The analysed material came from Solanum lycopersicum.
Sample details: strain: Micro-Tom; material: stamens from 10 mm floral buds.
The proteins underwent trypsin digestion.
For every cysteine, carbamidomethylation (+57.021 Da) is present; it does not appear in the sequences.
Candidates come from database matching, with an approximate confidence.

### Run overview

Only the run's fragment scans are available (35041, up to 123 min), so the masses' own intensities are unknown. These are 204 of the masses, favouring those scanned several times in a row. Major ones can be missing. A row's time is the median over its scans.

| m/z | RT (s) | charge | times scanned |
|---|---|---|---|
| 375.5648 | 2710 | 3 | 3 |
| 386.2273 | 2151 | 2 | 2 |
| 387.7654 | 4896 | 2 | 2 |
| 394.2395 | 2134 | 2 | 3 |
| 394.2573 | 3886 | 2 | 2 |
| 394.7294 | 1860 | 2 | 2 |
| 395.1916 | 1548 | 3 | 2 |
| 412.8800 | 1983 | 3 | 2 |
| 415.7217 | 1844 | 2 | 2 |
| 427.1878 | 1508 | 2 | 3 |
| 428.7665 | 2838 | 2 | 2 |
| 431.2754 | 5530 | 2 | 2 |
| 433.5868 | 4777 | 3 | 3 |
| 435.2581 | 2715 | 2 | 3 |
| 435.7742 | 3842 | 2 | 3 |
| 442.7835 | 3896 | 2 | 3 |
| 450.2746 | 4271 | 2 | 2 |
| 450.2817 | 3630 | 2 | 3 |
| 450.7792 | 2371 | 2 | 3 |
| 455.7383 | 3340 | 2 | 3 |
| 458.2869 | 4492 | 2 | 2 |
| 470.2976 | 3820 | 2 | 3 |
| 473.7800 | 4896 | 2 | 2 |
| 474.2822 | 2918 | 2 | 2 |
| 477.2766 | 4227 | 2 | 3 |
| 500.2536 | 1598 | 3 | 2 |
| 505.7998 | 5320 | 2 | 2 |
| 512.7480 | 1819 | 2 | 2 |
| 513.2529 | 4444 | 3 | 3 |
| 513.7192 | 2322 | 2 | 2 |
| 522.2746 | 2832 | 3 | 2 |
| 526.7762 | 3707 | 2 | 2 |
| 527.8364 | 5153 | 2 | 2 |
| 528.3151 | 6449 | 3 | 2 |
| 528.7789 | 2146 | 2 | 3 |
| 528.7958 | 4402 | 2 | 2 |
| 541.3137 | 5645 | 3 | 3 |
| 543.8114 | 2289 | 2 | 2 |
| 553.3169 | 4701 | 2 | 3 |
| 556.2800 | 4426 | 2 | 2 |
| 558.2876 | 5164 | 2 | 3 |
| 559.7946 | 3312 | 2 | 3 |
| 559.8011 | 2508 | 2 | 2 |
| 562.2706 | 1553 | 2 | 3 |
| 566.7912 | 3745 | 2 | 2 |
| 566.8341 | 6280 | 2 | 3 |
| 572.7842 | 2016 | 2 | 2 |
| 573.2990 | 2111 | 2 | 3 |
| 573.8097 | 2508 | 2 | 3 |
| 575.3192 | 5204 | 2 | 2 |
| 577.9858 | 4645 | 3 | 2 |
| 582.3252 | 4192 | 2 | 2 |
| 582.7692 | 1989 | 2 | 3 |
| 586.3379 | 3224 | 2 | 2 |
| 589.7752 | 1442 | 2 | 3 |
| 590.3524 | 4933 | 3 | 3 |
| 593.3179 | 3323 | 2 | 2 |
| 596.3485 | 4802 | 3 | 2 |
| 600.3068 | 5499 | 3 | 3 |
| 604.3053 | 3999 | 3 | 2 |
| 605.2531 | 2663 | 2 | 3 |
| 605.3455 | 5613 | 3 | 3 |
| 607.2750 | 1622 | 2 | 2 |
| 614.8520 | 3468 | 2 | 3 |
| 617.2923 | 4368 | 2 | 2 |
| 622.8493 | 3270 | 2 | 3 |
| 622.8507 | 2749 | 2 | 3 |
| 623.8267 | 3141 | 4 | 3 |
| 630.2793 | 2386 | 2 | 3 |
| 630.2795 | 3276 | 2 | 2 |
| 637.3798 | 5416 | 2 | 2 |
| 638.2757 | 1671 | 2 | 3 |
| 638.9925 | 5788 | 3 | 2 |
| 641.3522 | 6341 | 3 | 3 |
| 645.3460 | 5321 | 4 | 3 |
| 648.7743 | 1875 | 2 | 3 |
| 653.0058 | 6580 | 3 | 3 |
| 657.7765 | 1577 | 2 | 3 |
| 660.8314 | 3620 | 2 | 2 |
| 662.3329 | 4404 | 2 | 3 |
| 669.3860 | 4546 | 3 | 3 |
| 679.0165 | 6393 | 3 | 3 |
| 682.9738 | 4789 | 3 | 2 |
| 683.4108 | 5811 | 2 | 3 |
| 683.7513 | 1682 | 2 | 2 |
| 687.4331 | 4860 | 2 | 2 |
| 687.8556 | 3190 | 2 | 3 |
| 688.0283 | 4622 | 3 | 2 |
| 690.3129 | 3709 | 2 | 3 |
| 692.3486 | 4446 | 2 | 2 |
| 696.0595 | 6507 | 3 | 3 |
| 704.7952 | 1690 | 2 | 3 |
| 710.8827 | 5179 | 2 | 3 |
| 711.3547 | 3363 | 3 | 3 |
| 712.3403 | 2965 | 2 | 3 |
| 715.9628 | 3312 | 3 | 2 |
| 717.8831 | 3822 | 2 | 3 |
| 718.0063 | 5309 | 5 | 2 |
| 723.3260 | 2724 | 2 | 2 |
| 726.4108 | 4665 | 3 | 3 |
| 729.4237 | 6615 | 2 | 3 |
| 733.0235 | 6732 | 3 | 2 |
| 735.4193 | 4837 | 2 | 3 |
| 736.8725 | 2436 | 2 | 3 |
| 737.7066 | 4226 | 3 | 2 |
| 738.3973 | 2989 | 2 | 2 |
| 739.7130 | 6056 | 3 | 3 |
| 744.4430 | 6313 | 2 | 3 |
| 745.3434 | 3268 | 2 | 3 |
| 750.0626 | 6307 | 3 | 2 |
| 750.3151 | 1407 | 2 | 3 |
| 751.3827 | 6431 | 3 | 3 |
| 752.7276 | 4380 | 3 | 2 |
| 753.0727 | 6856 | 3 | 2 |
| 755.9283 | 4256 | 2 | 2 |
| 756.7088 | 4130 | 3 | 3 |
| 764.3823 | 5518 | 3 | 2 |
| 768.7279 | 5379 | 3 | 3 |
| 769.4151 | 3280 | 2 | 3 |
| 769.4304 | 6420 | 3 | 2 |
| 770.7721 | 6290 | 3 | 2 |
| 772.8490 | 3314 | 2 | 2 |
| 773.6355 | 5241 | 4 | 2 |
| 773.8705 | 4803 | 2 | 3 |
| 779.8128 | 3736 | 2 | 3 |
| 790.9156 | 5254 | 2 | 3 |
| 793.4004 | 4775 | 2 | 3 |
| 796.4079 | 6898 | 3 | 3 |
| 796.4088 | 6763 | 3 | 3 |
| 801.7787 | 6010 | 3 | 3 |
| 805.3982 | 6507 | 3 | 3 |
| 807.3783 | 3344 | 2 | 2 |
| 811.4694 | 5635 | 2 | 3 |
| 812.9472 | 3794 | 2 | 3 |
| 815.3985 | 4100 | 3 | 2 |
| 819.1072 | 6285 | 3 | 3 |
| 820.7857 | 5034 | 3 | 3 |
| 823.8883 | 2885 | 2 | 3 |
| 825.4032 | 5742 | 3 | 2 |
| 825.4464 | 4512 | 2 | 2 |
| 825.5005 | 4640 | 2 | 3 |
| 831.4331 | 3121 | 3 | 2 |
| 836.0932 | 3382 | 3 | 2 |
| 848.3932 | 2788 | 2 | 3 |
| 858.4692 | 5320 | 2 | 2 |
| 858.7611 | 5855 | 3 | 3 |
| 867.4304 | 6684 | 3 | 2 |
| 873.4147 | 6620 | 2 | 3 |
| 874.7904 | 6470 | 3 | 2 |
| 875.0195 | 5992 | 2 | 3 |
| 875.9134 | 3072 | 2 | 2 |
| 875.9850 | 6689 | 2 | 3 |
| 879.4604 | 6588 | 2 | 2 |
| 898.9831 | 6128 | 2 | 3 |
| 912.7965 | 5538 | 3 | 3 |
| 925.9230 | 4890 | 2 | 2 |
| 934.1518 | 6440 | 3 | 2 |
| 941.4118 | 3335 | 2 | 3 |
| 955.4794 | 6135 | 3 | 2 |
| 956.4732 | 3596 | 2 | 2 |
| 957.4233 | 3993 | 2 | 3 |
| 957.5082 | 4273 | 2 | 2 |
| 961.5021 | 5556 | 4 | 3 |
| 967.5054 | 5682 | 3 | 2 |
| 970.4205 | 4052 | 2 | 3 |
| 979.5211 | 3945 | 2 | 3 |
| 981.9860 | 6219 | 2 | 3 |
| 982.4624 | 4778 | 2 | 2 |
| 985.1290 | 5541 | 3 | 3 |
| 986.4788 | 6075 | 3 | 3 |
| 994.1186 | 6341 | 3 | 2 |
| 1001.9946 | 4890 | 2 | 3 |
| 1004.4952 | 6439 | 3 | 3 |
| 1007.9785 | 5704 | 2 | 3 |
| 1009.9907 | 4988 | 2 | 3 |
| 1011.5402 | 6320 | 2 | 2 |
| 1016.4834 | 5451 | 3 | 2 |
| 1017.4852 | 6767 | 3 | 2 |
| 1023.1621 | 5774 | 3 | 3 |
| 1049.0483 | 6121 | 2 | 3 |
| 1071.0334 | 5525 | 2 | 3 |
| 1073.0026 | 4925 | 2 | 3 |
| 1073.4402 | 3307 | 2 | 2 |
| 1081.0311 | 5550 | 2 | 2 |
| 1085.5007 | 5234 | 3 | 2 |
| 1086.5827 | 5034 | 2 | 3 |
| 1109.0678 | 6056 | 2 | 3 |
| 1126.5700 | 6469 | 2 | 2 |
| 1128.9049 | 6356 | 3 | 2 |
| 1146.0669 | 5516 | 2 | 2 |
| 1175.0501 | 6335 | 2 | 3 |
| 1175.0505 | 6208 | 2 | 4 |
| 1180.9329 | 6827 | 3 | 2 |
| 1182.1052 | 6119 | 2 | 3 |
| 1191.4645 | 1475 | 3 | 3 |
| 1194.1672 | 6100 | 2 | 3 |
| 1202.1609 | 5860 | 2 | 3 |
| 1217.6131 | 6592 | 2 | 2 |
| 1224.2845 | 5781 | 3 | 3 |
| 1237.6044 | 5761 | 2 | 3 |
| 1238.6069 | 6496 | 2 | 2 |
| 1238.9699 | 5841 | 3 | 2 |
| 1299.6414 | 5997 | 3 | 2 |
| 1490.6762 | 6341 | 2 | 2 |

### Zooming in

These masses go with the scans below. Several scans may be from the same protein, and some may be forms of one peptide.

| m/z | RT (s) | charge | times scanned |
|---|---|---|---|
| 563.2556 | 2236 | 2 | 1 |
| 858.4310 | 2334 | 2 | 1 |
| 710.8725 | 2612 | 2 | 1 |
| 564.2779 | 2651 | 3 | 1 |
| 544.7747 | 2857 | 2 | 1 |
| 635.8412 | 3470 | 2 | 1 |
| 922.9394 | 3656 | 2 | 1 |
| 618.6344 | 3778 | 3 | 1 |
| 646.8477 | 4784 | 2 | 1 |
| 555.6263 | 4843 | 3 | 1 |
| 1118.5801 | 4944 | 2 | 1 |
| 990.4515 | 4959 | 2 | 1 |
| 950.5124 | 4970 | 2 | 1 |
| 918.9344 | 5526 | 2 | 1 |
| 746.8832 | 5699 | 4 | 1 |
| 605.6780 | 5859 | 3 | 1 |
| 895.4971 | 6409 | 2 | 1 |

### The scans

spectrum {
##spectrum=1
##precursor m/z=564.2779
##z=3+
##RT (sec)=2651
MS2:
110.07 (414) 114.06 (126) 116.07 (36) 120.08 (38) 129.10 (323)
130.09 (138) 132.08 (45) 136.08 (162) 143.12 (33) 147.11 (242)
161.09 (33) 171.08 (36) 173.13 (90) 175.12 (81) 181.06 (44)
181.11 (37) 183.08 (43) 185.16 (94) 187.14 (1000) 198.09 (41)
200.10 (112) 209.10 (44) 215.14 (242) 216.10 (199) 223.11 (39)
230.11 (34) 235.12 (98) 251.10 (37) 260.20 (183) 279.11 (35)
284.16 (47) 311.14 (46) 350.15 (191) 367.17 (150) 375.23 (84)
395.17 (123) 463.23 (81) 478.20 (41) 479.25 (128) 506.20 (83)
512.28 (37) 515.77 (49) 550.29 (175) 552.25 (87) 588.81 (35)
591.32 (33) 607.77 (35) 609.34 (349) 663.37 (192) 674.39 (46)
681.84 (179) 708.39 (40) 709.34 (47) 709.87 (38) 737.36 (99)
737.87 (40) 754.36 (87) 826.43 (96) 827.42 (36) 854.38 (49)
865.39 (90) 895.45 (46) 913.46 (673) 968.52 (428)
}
Plausible peptides:
#1 (+42.01)-ASQGEAHPYVPHDLK (almost certain)
Protein: Probable 3-beta-hydroxysteroid-Delta(8),Delta(7)-isomerase (HYD1, A0A3Q7H1G5)
Peak identities: {"968.52": "y(8)", "110.07": "imm. H", "609.34": "y(5)", "129.10": "y(1)-H2O", "147.11": "y(1)", "350.15": "internal-PHD", "260.20": "y(2)", "681.84": "y(12)++", "136.08": "imm. Y", "130.09": "y(1)-NH3", "114.06": "b(1)", "395.17": "internal-GEAH", "737.36": "y(13)-NH3++", "375.23": "y(3)", "463.23": "internal-PHDL", "311.14": "b(3)-H2O", "183.08": "b(2)-H2O", "512.28": "y(4)", "588.81": "y(10)++"}

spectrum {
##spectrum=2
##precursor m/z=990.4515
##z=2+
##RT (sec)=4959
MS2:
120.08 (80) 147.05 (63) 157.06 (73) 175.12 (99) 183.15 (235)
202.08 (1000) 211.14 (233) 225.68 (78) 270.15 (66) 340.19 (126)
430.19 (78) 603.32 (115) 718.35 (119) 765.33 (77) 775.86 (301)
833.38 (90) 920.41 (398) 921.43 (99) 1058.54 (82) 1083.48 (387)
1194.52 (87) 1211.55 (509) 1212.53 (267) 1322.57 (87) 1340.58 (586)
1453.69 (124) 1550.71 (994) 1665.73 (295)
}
Plausible peptides:
#1 SNIDPLEQYSDDEIWR (almost certain)
Protein: ABC-type xenobiotic transporter (ABCC1, A0A3Q7EHP1)
Peak identities: {"202.08": "b(2)", "1550.71": "y(12)", "1340.58": "y(10)", "1211.55": "y(9)", "920.41": "y(7)", "1083.48": "y(8)", "775.86": "y(12)++", "1665.73": "y(13)", "183.15": "internal-PL-CO", "211.14": "internal-PL", "340.19": "internal-PLE", "718.35": "y(5)", "603.32": "y(4)", "175.12": "y(1)", "833.38": "y(6)", "1194.52": "y(9)-NH3", "1322.57": "y(10)-H2O", "430.19": "b(4)"}

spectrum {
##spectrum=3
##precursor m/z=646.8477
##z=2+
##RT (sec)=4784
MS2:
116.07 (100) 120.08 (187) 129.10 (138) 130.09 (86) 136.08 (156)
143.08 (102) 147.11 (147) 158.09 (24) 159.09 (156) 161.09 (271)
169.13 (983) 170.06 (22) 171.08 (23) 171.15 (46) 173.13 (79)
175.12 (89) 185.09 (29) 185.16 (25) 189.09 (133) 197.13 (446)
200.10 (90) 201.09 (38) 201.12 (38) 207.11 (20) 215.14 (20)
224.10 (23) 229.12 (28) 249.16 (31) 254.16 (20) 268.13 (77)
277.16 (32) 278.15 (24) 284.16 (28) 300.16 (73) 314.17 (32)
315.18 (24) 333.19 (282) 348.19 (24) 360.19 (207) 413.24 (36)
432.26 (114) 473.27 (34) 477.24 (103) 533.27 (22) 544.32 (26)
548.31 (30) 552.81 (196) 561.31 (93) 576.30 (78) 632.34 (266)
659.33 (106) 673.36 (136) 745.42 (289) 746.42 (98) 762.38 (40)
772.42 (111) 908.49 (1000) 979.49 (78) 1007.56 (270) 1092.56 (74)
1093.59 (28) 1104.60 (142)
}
Plausible peptides:
#1 TSPVYLAEVWK (almost certain)
Protein: Probable 3-beta-hydroxysteroid-Delta(8),Delta(7)-isomerase (HYD1, A0A3Q7H1G5)
Peak identities: {"908.49": "y(7)", "169.13": "internal-PV-CO", "197.13": "internal-PV", "745.42": "y(6)", "333.19": "y(2)", "161.09": "a(2)", "1007.56": "y(8)", "632.34": "y(5)", "360.19": "internal-PVY", "552.81": "y(9)++", "159.09": "imm. W", "136.08": "imm. Y", "147.11": "y(1)", "1104.60": "y(9)", "129.10": "y(1)-H2O", "673.36": "internal-PVYLAE", "189.09": "b(2)", "432.26": "y(3)", "477.24": "internal-YLAE", "561.31": "y(4)", "130.09": "y(1)-NH3", "268.13": "b(3)-H2O", "300.16": "internal-AEV", "201.12": "internal-EV-CO", "201.09": "internal-AE", "413.24": "internal-LAEV", "314.17": "internal-LAE", "185.09": "internal-SP", "284.16": "internal-SPV", "229.12": "internal-EV", "544.32": "internal-PVYLA", "348.19": "internal-YLA", "315.18": "y(2)-H2O", "171.08": "b(2)-H2O"}

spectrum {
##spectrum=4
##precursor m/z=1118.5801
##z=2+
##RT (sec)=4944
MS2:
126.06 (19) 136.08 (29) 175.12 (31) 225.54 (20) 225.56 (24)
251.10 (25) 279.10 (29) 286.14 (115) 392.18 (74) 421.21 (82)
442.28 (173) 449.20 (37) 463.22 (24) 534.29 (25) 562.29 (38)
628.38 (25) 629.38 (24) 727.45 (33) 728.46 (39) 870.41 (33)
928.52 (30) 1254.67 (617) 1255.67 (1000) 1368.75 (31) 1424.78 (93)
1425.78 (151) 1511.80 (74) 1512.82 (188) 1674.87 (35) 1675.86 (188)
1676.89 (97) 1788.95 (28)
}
Plausible peptides:
#1 AVDYLYSGIPETAEVSVPVAR (almost certain)
Protein: DNA repair protein RAD23 (A0A3Q7GIA3)
Peak identities: {"1254.67": "y(12)", "442.28": "y(4)", "1425.78": "y(14) isotope", "286.14": "b(3)", "1424.78": "y(14)", "421.21": "a(4)", "392.18": "internal-DYL", "1511.80": "y(15)", "562.29": "b(5)", "449.20": "b(4)", "1674.87": "y(16)", "727.45": "y(7)", "175.12": "y(1)", "136.08": "imm. Y", "534.29": "a(5)", "628.38": "y(6)"}

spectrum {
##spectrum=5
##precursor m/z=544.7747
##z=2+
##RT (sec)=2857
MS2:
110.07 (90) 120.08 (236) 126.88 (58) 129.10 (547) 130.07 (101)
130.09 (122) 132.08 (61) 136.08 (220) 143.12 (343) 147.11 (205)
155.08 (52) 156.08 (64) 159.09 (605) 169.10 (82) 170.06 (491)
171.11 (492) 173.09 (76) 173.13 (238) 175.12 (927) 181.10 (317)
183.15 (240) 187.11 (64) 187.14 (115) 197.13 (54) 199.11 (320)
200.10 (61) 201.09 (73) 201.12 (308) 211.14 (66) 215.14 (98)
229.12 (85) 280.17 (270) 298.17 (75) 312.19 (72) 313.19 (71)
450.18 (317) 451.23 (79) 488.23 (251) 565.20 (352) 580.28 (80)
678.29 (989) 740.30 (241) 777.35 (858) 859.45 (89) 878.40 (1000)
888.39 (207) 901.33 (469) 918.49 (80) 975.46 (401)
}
Plausible peptides:
#1 IPTVIDCDR (almost certain)
Protein: ABC-type xenobiotic transporter (ABCC1, A0A3Q7EHP1)
Peak identities: {"878.40": "y(7)", "678.29": "y(5)", "175.12": "y(1)", "777.35": "y(6)", "171.11": "internal-PT-CO", "975.46": "y(8)", "565.20": "y(4)", "199.11": "internal-PT", "181.10": "internal-PT-H2O", "450.18": "y(3)", "201.12": "internal-TV", "280.17": "internal-PTV-H2O", "488.23": "y(8)++", "183.15": "a(2)", "173.13": "internal-TV-CO", "229.12": "internal-ID", "298.17": "internal-PTV", "312.19": "b(3)", "211.14": "b(2)"}

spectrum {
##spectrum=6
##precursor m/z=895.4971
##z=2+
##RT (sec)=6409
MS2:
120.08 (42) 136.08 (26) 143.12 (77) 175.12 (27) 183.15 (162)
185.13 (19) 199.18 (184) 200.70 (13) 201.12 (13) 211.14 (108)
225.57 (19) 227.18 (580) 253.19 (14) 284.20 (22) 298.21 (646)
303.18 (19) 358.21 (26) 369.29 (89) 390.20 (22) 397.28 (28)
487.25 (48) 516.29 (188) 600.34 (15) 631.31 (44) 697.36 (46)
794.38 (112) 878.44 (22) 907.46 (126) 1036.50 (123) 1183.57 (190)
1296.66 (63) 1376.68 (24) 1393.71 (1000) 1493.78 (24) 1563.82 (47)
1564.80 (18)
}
Plausible peptides:
#1 LLAVPLFELYDNVQR (almost certain)
Protein: Pre-mRNA cleavage factor Im 25 kDa subunit (LOC101268418, A0A3Q7EAH8)
Peak identities: {"1393.71": "y(11)", "298.21": "b(3)", "227.18": "b(2)", "1183.57": "y(9)", "516.29": "y(4)", "199.18": "a(2)", "183.15": "internal-PL-CO", "907.46": "y(7)", "1036.50": "y(8)", "794.38": "y(6)", "211.14": "internal-PL", "369.29": "a(4)", "1296.66": "y(10)", "487.25": "internal-PLFE", "1563.82": "y(13)", "697.36": "y(11)++", "631.31": "y(5)", "120.08": "imm. F", "397.28": "b(4)", "175.12": "y(1)", "136.08": "imm. Y", "358.21": "internal-PLF", "1376.68": "y(11)-NH3", "390.20": "internal-LFE", "284.20": "internal-LAV", "303.18": "y(2)", "185.13": "internal-LA", "600.34": "internal-PLFEL"}

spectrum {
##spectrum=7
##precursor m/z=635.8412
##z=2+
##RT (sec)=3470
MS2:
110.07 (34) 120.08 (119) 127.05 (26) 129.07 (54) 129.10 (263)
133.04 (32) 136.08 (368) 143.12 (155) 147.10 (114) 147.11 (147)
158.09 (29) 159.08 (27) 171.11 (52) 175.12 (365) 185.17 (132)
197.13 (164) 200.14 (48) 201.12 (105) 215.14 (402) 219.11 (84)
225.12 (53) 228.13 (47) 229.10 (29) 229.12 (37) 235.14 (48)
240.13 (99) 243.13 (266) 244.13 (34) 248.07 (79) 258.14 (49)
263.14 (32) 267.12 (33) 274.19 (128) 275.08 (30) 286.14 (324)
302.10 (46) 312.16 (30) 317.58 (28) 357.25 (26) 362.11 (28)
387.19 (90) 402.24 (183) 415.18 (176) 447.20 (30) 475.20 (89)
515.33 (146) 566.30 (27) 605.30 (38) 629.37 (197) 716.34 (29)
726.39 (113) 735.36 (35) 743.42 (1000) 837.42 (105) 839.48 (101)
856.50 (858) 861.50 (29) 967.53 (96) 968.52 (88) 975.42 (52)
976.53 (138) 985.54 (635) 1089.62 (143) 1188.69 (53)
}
Plausible peptides:
#1 GDIEINNLQVR (almost certain)
Protein: ABC-type xenobiotic transporter (ABCC1, A0A3Q7EHP1)
Peak identities: {"743.42": "y(6)", "856.50": "y(7)", "985.54": "y(8)", "215.14": "internal-IE-CO", "175.12": "y(1)", "286.14": "b(3)", "243.13": "internal-IE", "629.37": "y(5)", "402.24": "y(3)", "415.18": "b(4)", "515.33": "y(4)", "274.19": "y(2)", "726.39": "y(6)-NH3", "201.12": "internal-DI-CO", "839.48": "y(7)-NH3", "967.53": "y(8)-H2O", "387.19": "a(4)", "968.52": "y(8)-NH3", "225.12": "internal-IE-H2O", "258.14": "a(3)", "200.14": "internal-IN-CO", "228.13": "internal-IN", "229.12": "internal-DI", "158.09": "y(1)-NH3"}

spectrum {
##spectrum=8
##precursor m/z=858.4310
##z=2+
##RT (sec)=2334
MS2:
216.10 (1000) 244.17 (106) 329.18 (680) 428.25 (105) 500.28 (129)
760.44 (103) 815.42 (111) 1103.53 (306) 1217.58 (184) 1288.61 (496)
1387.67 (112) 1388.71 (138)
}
Plausible peptides:
#1 SQLVANGGSSSLDQQPK (almost certain)
Protein: ABC-type xenobiotic transporter (ABCC1, A0A3Q7EHP1)
Peak identities: {"216.10": "b(2)", "329.18": "b(3)", "1288.61": "y(13)", "1103.53": "y(11)", "1217.58": "y(12)", "500.28": "y(4)", "1387.67": "y(14)", "815.42": "y(7)", "244.17": "y(2)", "428.25": "b(4)"}

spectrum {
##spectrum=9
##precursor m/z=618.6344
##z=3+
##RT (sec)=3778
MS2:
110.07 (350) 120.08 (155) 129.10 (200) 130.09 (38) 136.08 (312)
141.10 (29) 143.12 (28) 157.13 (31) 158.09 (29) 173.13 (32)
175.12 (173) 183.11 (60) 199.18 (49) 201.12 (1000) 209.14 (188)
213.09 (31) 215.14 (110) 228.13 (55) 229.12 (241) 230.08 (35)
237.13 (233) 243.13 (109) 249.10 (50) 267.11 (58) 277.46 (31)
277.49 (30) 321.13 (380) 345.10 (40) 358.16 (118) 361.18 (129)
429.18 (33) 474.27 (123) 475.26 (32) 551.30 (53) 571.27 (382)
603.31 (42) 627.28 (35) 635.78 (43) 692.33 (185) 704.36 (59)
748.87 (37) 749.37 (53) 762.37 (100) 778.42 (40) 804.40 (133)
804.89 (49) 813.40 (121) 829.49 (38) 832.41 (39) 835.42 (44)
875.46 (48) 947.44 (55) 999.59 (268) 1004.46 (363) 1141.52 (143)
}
Plausible peptides:
#1 DLEILEHGDQTEIGER (almost certain)
Protein: ABC-type xenobiotic transporter (ABCC1, A0A3Q7EHP1)
Peak identities: {"201.12": "a(2)", "571.27": "y(10)++", "1004.46": "y(9)", "110.07": "imm. H", "229.12": "b(2)", "692.33": "y(12)++", "175.12": "y(1)", "1141.52": "y(10)", "361.18": "y(3)", "474.27": "y(4)", "813.40": "y(14)++", "358.16": "b(3)", "215.14": "internal-LE-CO", "243.13": "internal-LE", "704.36": "y(6)", "267.11": "internal-EH", "947.44": "y(8)", "749.37": "y(13)++ isotope", "249.10": "internal-EH-H2O", "804.89": "y(14)-NH3++", "635.78": "y(11)++", "603.31": "y(5)", "832.41": "y(7)", "748.87": "y(13)++", "158.09": "y(1)-NH3"}

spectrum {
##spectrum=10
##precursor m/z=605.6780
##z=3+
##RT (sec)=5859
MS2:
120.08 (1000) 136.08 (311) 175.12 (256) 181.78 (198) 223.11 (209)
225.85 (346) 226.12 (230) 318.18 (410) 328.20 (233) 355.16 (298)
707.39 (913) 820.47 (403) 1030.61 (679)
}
Plausible peptides:
#1 FGIIPQEPILFQGTVR (highly likely)
Protein: ABC-type xenobiotic transporter (ABCC1, A0A3Q7EHP1)
Peak identities: {"120.08": "imm. F", "707.39": "y(6)", "1030.61": "y(9)", "318.18": "b(3)", "820.47": "y(7)", "355.16": "internal-PQE", "175.12": "y(1)", "226.12": "internal-PQ"}

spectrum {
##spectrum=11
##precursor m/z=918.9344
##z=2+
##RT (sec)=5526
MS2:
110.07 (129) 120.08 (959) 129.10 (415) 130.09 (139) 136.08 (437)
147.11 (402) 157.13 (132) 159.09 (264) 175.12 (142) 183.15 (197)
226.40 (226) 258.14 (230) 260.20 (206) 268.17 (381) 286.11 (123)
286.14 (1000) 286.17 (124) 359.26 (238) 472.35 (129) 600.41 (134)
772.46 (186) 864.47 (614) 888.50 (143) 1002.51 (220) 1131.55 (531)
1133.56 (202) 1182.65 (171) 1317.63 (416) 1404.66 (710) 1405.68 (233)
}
Plausible peptides:
#1 DGIFSWEDDGDQIVLK (almost certain)
Protein: ABC-type xenobiotic transporter (ABCC1, A0A3Q7EHP1)
Peak identities: {"286.14": "b(3)", "120.08": "imm. F", "1404.66": "y(12)", "1131.55": "y(10)", "1317.63": "y(11)", "129.10": "y(1)-H2O", "147.11": "y(1)", "159.09": "imm. W", "359.26": "y(3)", "258.14": "a(3)", "1002.51": "y(9)", "260.20": "y(2)", "772.46": "y(7)", "130.09": "y(1)-NH3", "600.41": "y(5)", "472.35": "y(4)"}

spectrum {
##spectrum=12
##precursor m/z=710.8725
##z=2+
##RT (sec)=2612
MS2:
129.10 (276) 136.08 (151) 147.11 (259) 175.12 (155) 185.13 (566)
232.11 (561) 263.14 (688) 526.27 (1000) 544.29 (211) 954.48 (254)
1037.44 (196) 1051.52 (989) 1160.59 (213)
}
Plausible peptides:
#1 LAANPPANQPNWK (highly likely)
Protein: Pre-mRNA cleavage factor Im 25 kDa subunit (LOC101268418, A0A3Q7EAH8)
Peak identities: {"526.27": "y(9)++", "1051.52": "y(9)", "185.13": "b(2)", "129.10": "y(1)-H2O", "147.11": "y(1)", "954.48": "y(8)", "544.29": "y(4)"}

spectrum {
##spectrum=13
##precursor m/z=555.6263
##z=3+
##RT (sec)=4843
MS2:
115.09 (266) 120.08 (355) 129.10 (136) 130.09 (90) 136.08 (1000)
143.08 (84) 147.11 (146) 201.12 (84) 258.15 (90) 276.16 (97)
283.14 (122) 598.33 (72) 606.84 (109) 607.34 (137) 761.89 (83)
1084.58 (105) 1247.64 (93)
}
Plausible peptides:
#1 AAYFPIRDLLNDEK (highly likely)
Protein: AAA+ ATPase domain-containing protein (LOC101262817, A0A3Q7GTJ9)
Peak identities: {"136.08": "imm. Y", "120.08": "imm. F", "115.09": "a(2)", "147.11": "y(1)", "607.34": "y(10)++ isotope", "129.10": "y(1)-H2O", "606.84": "y(10)++", "276.16": "y(2)", "258.15": "y(2)-H2O", "130.09": "y(1)-NH3", "143.08": "b(2)", "761.89": "y(12)++", "598.33": "y(10)-NH3++"}

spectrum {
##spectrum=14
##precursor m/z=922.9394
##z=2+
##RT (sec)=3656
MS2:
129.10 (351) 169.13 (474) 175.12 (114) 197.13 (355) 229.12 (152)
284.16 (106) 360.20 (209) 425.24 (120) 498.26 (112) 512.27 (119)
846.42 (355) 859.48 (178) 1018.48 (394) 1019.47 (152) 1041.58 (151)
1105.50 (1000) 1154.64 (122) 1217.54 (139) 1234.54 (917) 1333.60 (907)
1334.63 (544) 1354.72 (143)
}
Plausible peptides:
#1 LDSPVVESGDNWSVGQR (almost certain)
Protein: ABC-type xenobiotic transporter (ABCC1, A0A3Q7EHP1)
Peak identities: {"1105.50": "y(10)", "1234.54": "y(11)", "1333.60": "y(12)", "169.13": "internal-PV-CO", "1018.48": "y(9)", "197.13": "internal-PV", "846.42": "y(7)", "360.20": "y(3)", "229.12": "b(2)", "425.24": "internal-PVVE", "512.27": "b(5)", "175.12": "y(1)", "284.16": "internal-SPV"}

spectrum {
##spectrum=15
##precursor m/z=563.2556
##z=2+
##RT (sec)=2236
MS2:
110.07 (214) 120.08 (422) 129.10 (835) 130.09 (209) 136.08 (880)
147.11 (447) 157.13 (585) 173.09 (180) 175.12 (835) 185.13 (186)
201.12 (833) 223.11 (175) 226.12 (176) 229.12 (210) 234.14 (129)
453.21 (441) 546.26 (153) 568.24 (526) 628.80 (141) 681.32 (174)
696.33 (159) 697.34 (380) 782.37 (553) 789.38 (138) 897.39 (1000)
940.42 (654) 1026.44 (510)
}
Plausible peptides:
#1 VEDTIDYDR (almost certain)
Protein: AAA+ ATPase domain-containing protein (LOC101262817, A0A3Q7GTJ9)
Peak identities: {"897.39": "y(7)", "136.08": "imm. Y", "175.12": "y(1)", "201.12": "a(2)", "782.37": "y(6)", "568.24": "y(4)", "1026.44": "y(8)", "453.21": "y(3)", "229.12": "b(2)", "681.32": "y(5)"}

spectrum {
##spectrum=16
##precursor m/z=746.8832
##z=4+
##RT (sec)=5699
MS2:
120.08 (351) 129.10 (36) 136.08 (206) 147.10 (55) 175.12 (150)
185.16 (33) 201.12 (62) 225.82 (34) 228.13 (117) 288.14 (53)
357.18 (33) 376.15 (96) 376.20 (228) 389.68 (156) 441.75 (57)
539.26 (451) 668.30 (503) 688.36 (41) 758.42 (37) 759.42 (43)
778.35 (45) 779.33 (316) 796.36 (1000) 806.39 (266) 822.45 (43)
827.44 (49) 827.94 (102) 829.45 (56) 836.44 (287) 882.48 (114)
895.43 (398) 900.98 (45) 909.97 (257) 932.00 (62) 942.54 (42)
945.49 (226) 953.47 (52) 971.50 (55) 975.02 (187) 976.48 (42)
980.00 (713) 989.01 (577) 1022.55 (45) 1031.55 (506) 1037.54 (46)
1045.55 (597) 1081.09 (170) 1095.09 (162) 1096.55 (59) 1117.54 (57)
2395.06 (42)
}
Plausible peptides:
#1 EYERPSTLLERPSLFASLVQEYSNR (highly likely)
Protein: ABC-type xenobiotic transporter (ABCC1, A0A3Q7EHP1)
Peak identities: {"796.36": "y(6)", "980.00": "b(17)-H2O++", "1045.55": "b(18)++", "989.01": "b(17)++", "668.30": "y(5)", "539.26": "y(4)", "895.43": "y(7)", "120.08": "imm. F", "779.33": "y(6)-NH3", "836.44": "b(14)++", "909.97": "b(15)++", "376.20": "y(3)", "945.49": "b(16)++", "136.08": "imm. Y", "1095.09": "b(19)++", "389.68": "y(6)-H2O++", "175.12": "y(1)", "228.13": "internal-VQ", "201.12": "internal-SL", "827.44": "b(14)-H2O++", "900.98": "b(15)-H2O++", "778.35": "y(6)-H2O", "976.48": "b(8)", "357.18": "internal-VQE"}

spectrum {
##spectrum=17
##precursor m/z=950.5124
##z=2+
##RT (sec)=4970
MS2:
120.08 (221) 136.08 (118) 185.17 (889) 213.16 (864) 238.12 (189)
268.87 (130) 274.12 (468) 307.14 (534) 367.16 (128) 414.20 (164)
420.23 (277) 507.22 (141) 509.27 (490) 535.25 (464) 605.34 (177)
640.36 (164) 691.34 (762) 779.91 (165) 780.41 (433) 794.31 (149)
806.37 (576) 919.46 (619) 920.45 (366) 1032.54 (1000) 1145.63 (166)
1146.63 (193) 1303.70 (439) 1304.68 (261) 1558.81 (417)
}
Plausible peptides:
#1 LVEPSAGTIIIDGVDICK (almost certain)
Protein: ABC-type xenobiotic transporter (ABCC1, A0A3Q7EHP1)
Peak identities: {"1032.54": "y(9)", "185.17": "a(2)", "213.16": "b(2)", "691.34": "y(6)", "919.46": "y(8)", "806.37": "y(7)", "307.14": "y(2)", "274.12": "internal-IC", "535.25": "y(4)", "1303.70": "y(12)", "1558.81": "y(15)", "420.23": "y(3)", "1146.63": "y(10) isotope", "1145.63": "y(10)", "779.91": "y(15)++", "414.20": "internal-PSAGT"}

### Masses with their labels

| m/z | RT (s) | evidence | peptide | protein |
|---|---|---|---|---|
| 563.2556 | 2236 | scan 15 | VEDTIDYDR | AAA+ ATPase domain-containing protein (A0A3Q7GTJ9) |
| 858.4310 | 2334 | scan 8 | SQLVANGGSSSLDQQPK | ABCC1 |
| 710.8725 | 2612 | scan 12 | LAANPPANQPNWK | Pre-mRNA cleavage factor Im 25 kDa subunit (A0A3Q7EAH8) |
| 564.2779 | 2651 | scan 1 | (+42.01)-ASQGEAHPYVPHDLK | HYD1 |
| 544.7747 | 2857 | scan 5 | IPTVIDCDR | ABCC1 |
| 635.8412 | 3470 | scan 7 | GDIEINNLQVR | ABCC1 |
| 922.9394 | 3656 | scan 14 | LDSPVVESGDNWSVGQR | ABCC1 |
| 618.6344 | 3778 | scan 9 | DLEILEHGDQTEIGER | ABCC1 |
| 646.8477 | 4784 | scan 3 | TSPVYLAEVWK | HYD1 |
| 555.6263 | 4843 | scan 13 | AAYFPIRDLLNDEK | AAA+ ATPase domain-containing protein (A0A3Q7GTJ9) |
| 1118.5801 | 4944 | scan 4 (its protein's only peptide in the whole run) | AVDYLYSGIPETAEVSVPVAR | DNA repair protein RAD23 (A0A3Q7GIA3) (rests on one peptide) |
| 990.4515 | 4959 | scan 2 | SNIDPLEQYSDDEIWR | ABCC1 |
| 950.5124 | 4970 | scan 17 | LVEPSAGTIIIDGVDICK | ABCC1 |
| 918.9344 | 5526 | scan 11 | DGIFSWEDDGDQIVLK | ABCC1 |
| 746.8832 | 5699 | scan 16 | EYERPSTLLERPSLFASLVQEYSNR | ABCC1 |
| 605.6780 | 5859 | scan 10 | FGIIPQEPILFQGTVR | ABCC1 |
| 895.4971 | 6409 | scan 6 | LLAVPLFELYDNVQR | Pre-mRNA cleavage factor Im 25 kDa subunit (A0A3Q7EAH8) |

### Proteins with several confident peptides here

- Scans 1 and 3: 2 peptides of Probable 3-beta-hydroxysteroid-Delta(8),Delta(7)-isomerase (HYD1, A0A3Q7H1G5). These scans cover residues 2-16 and 90-100 of its 221 residues.
- Scans 2, 5, 7, 8, 9, 10, 11, 14, 16 and 17: 10 peptides of ABC-type xenobiotic transporter (ABCC1, A0A3Q7EHP1). These scans cover residues 634-649, 736-751, 891-907, 1254-1264, 1306-1323, 1333-1364, 1382-1398, 1451-1459 and 1470-1494 of its 1498 residues.
- Scans 6 and 12: 2 peptides of Pre-mRNA cleavage factor Im 25 kDa subunit (LOC101268418, A0A3Q7EAH8). These scans cover residues 99-111 and 164-178 of its 200 residues.
- Scans 13 and 15: 2 peptides of AAA+ ATPase domain-containing protein (LOC101262817, A0A3Q7GTJ9). These scans cover residues 272-280 and 300-313 of its 392 residues.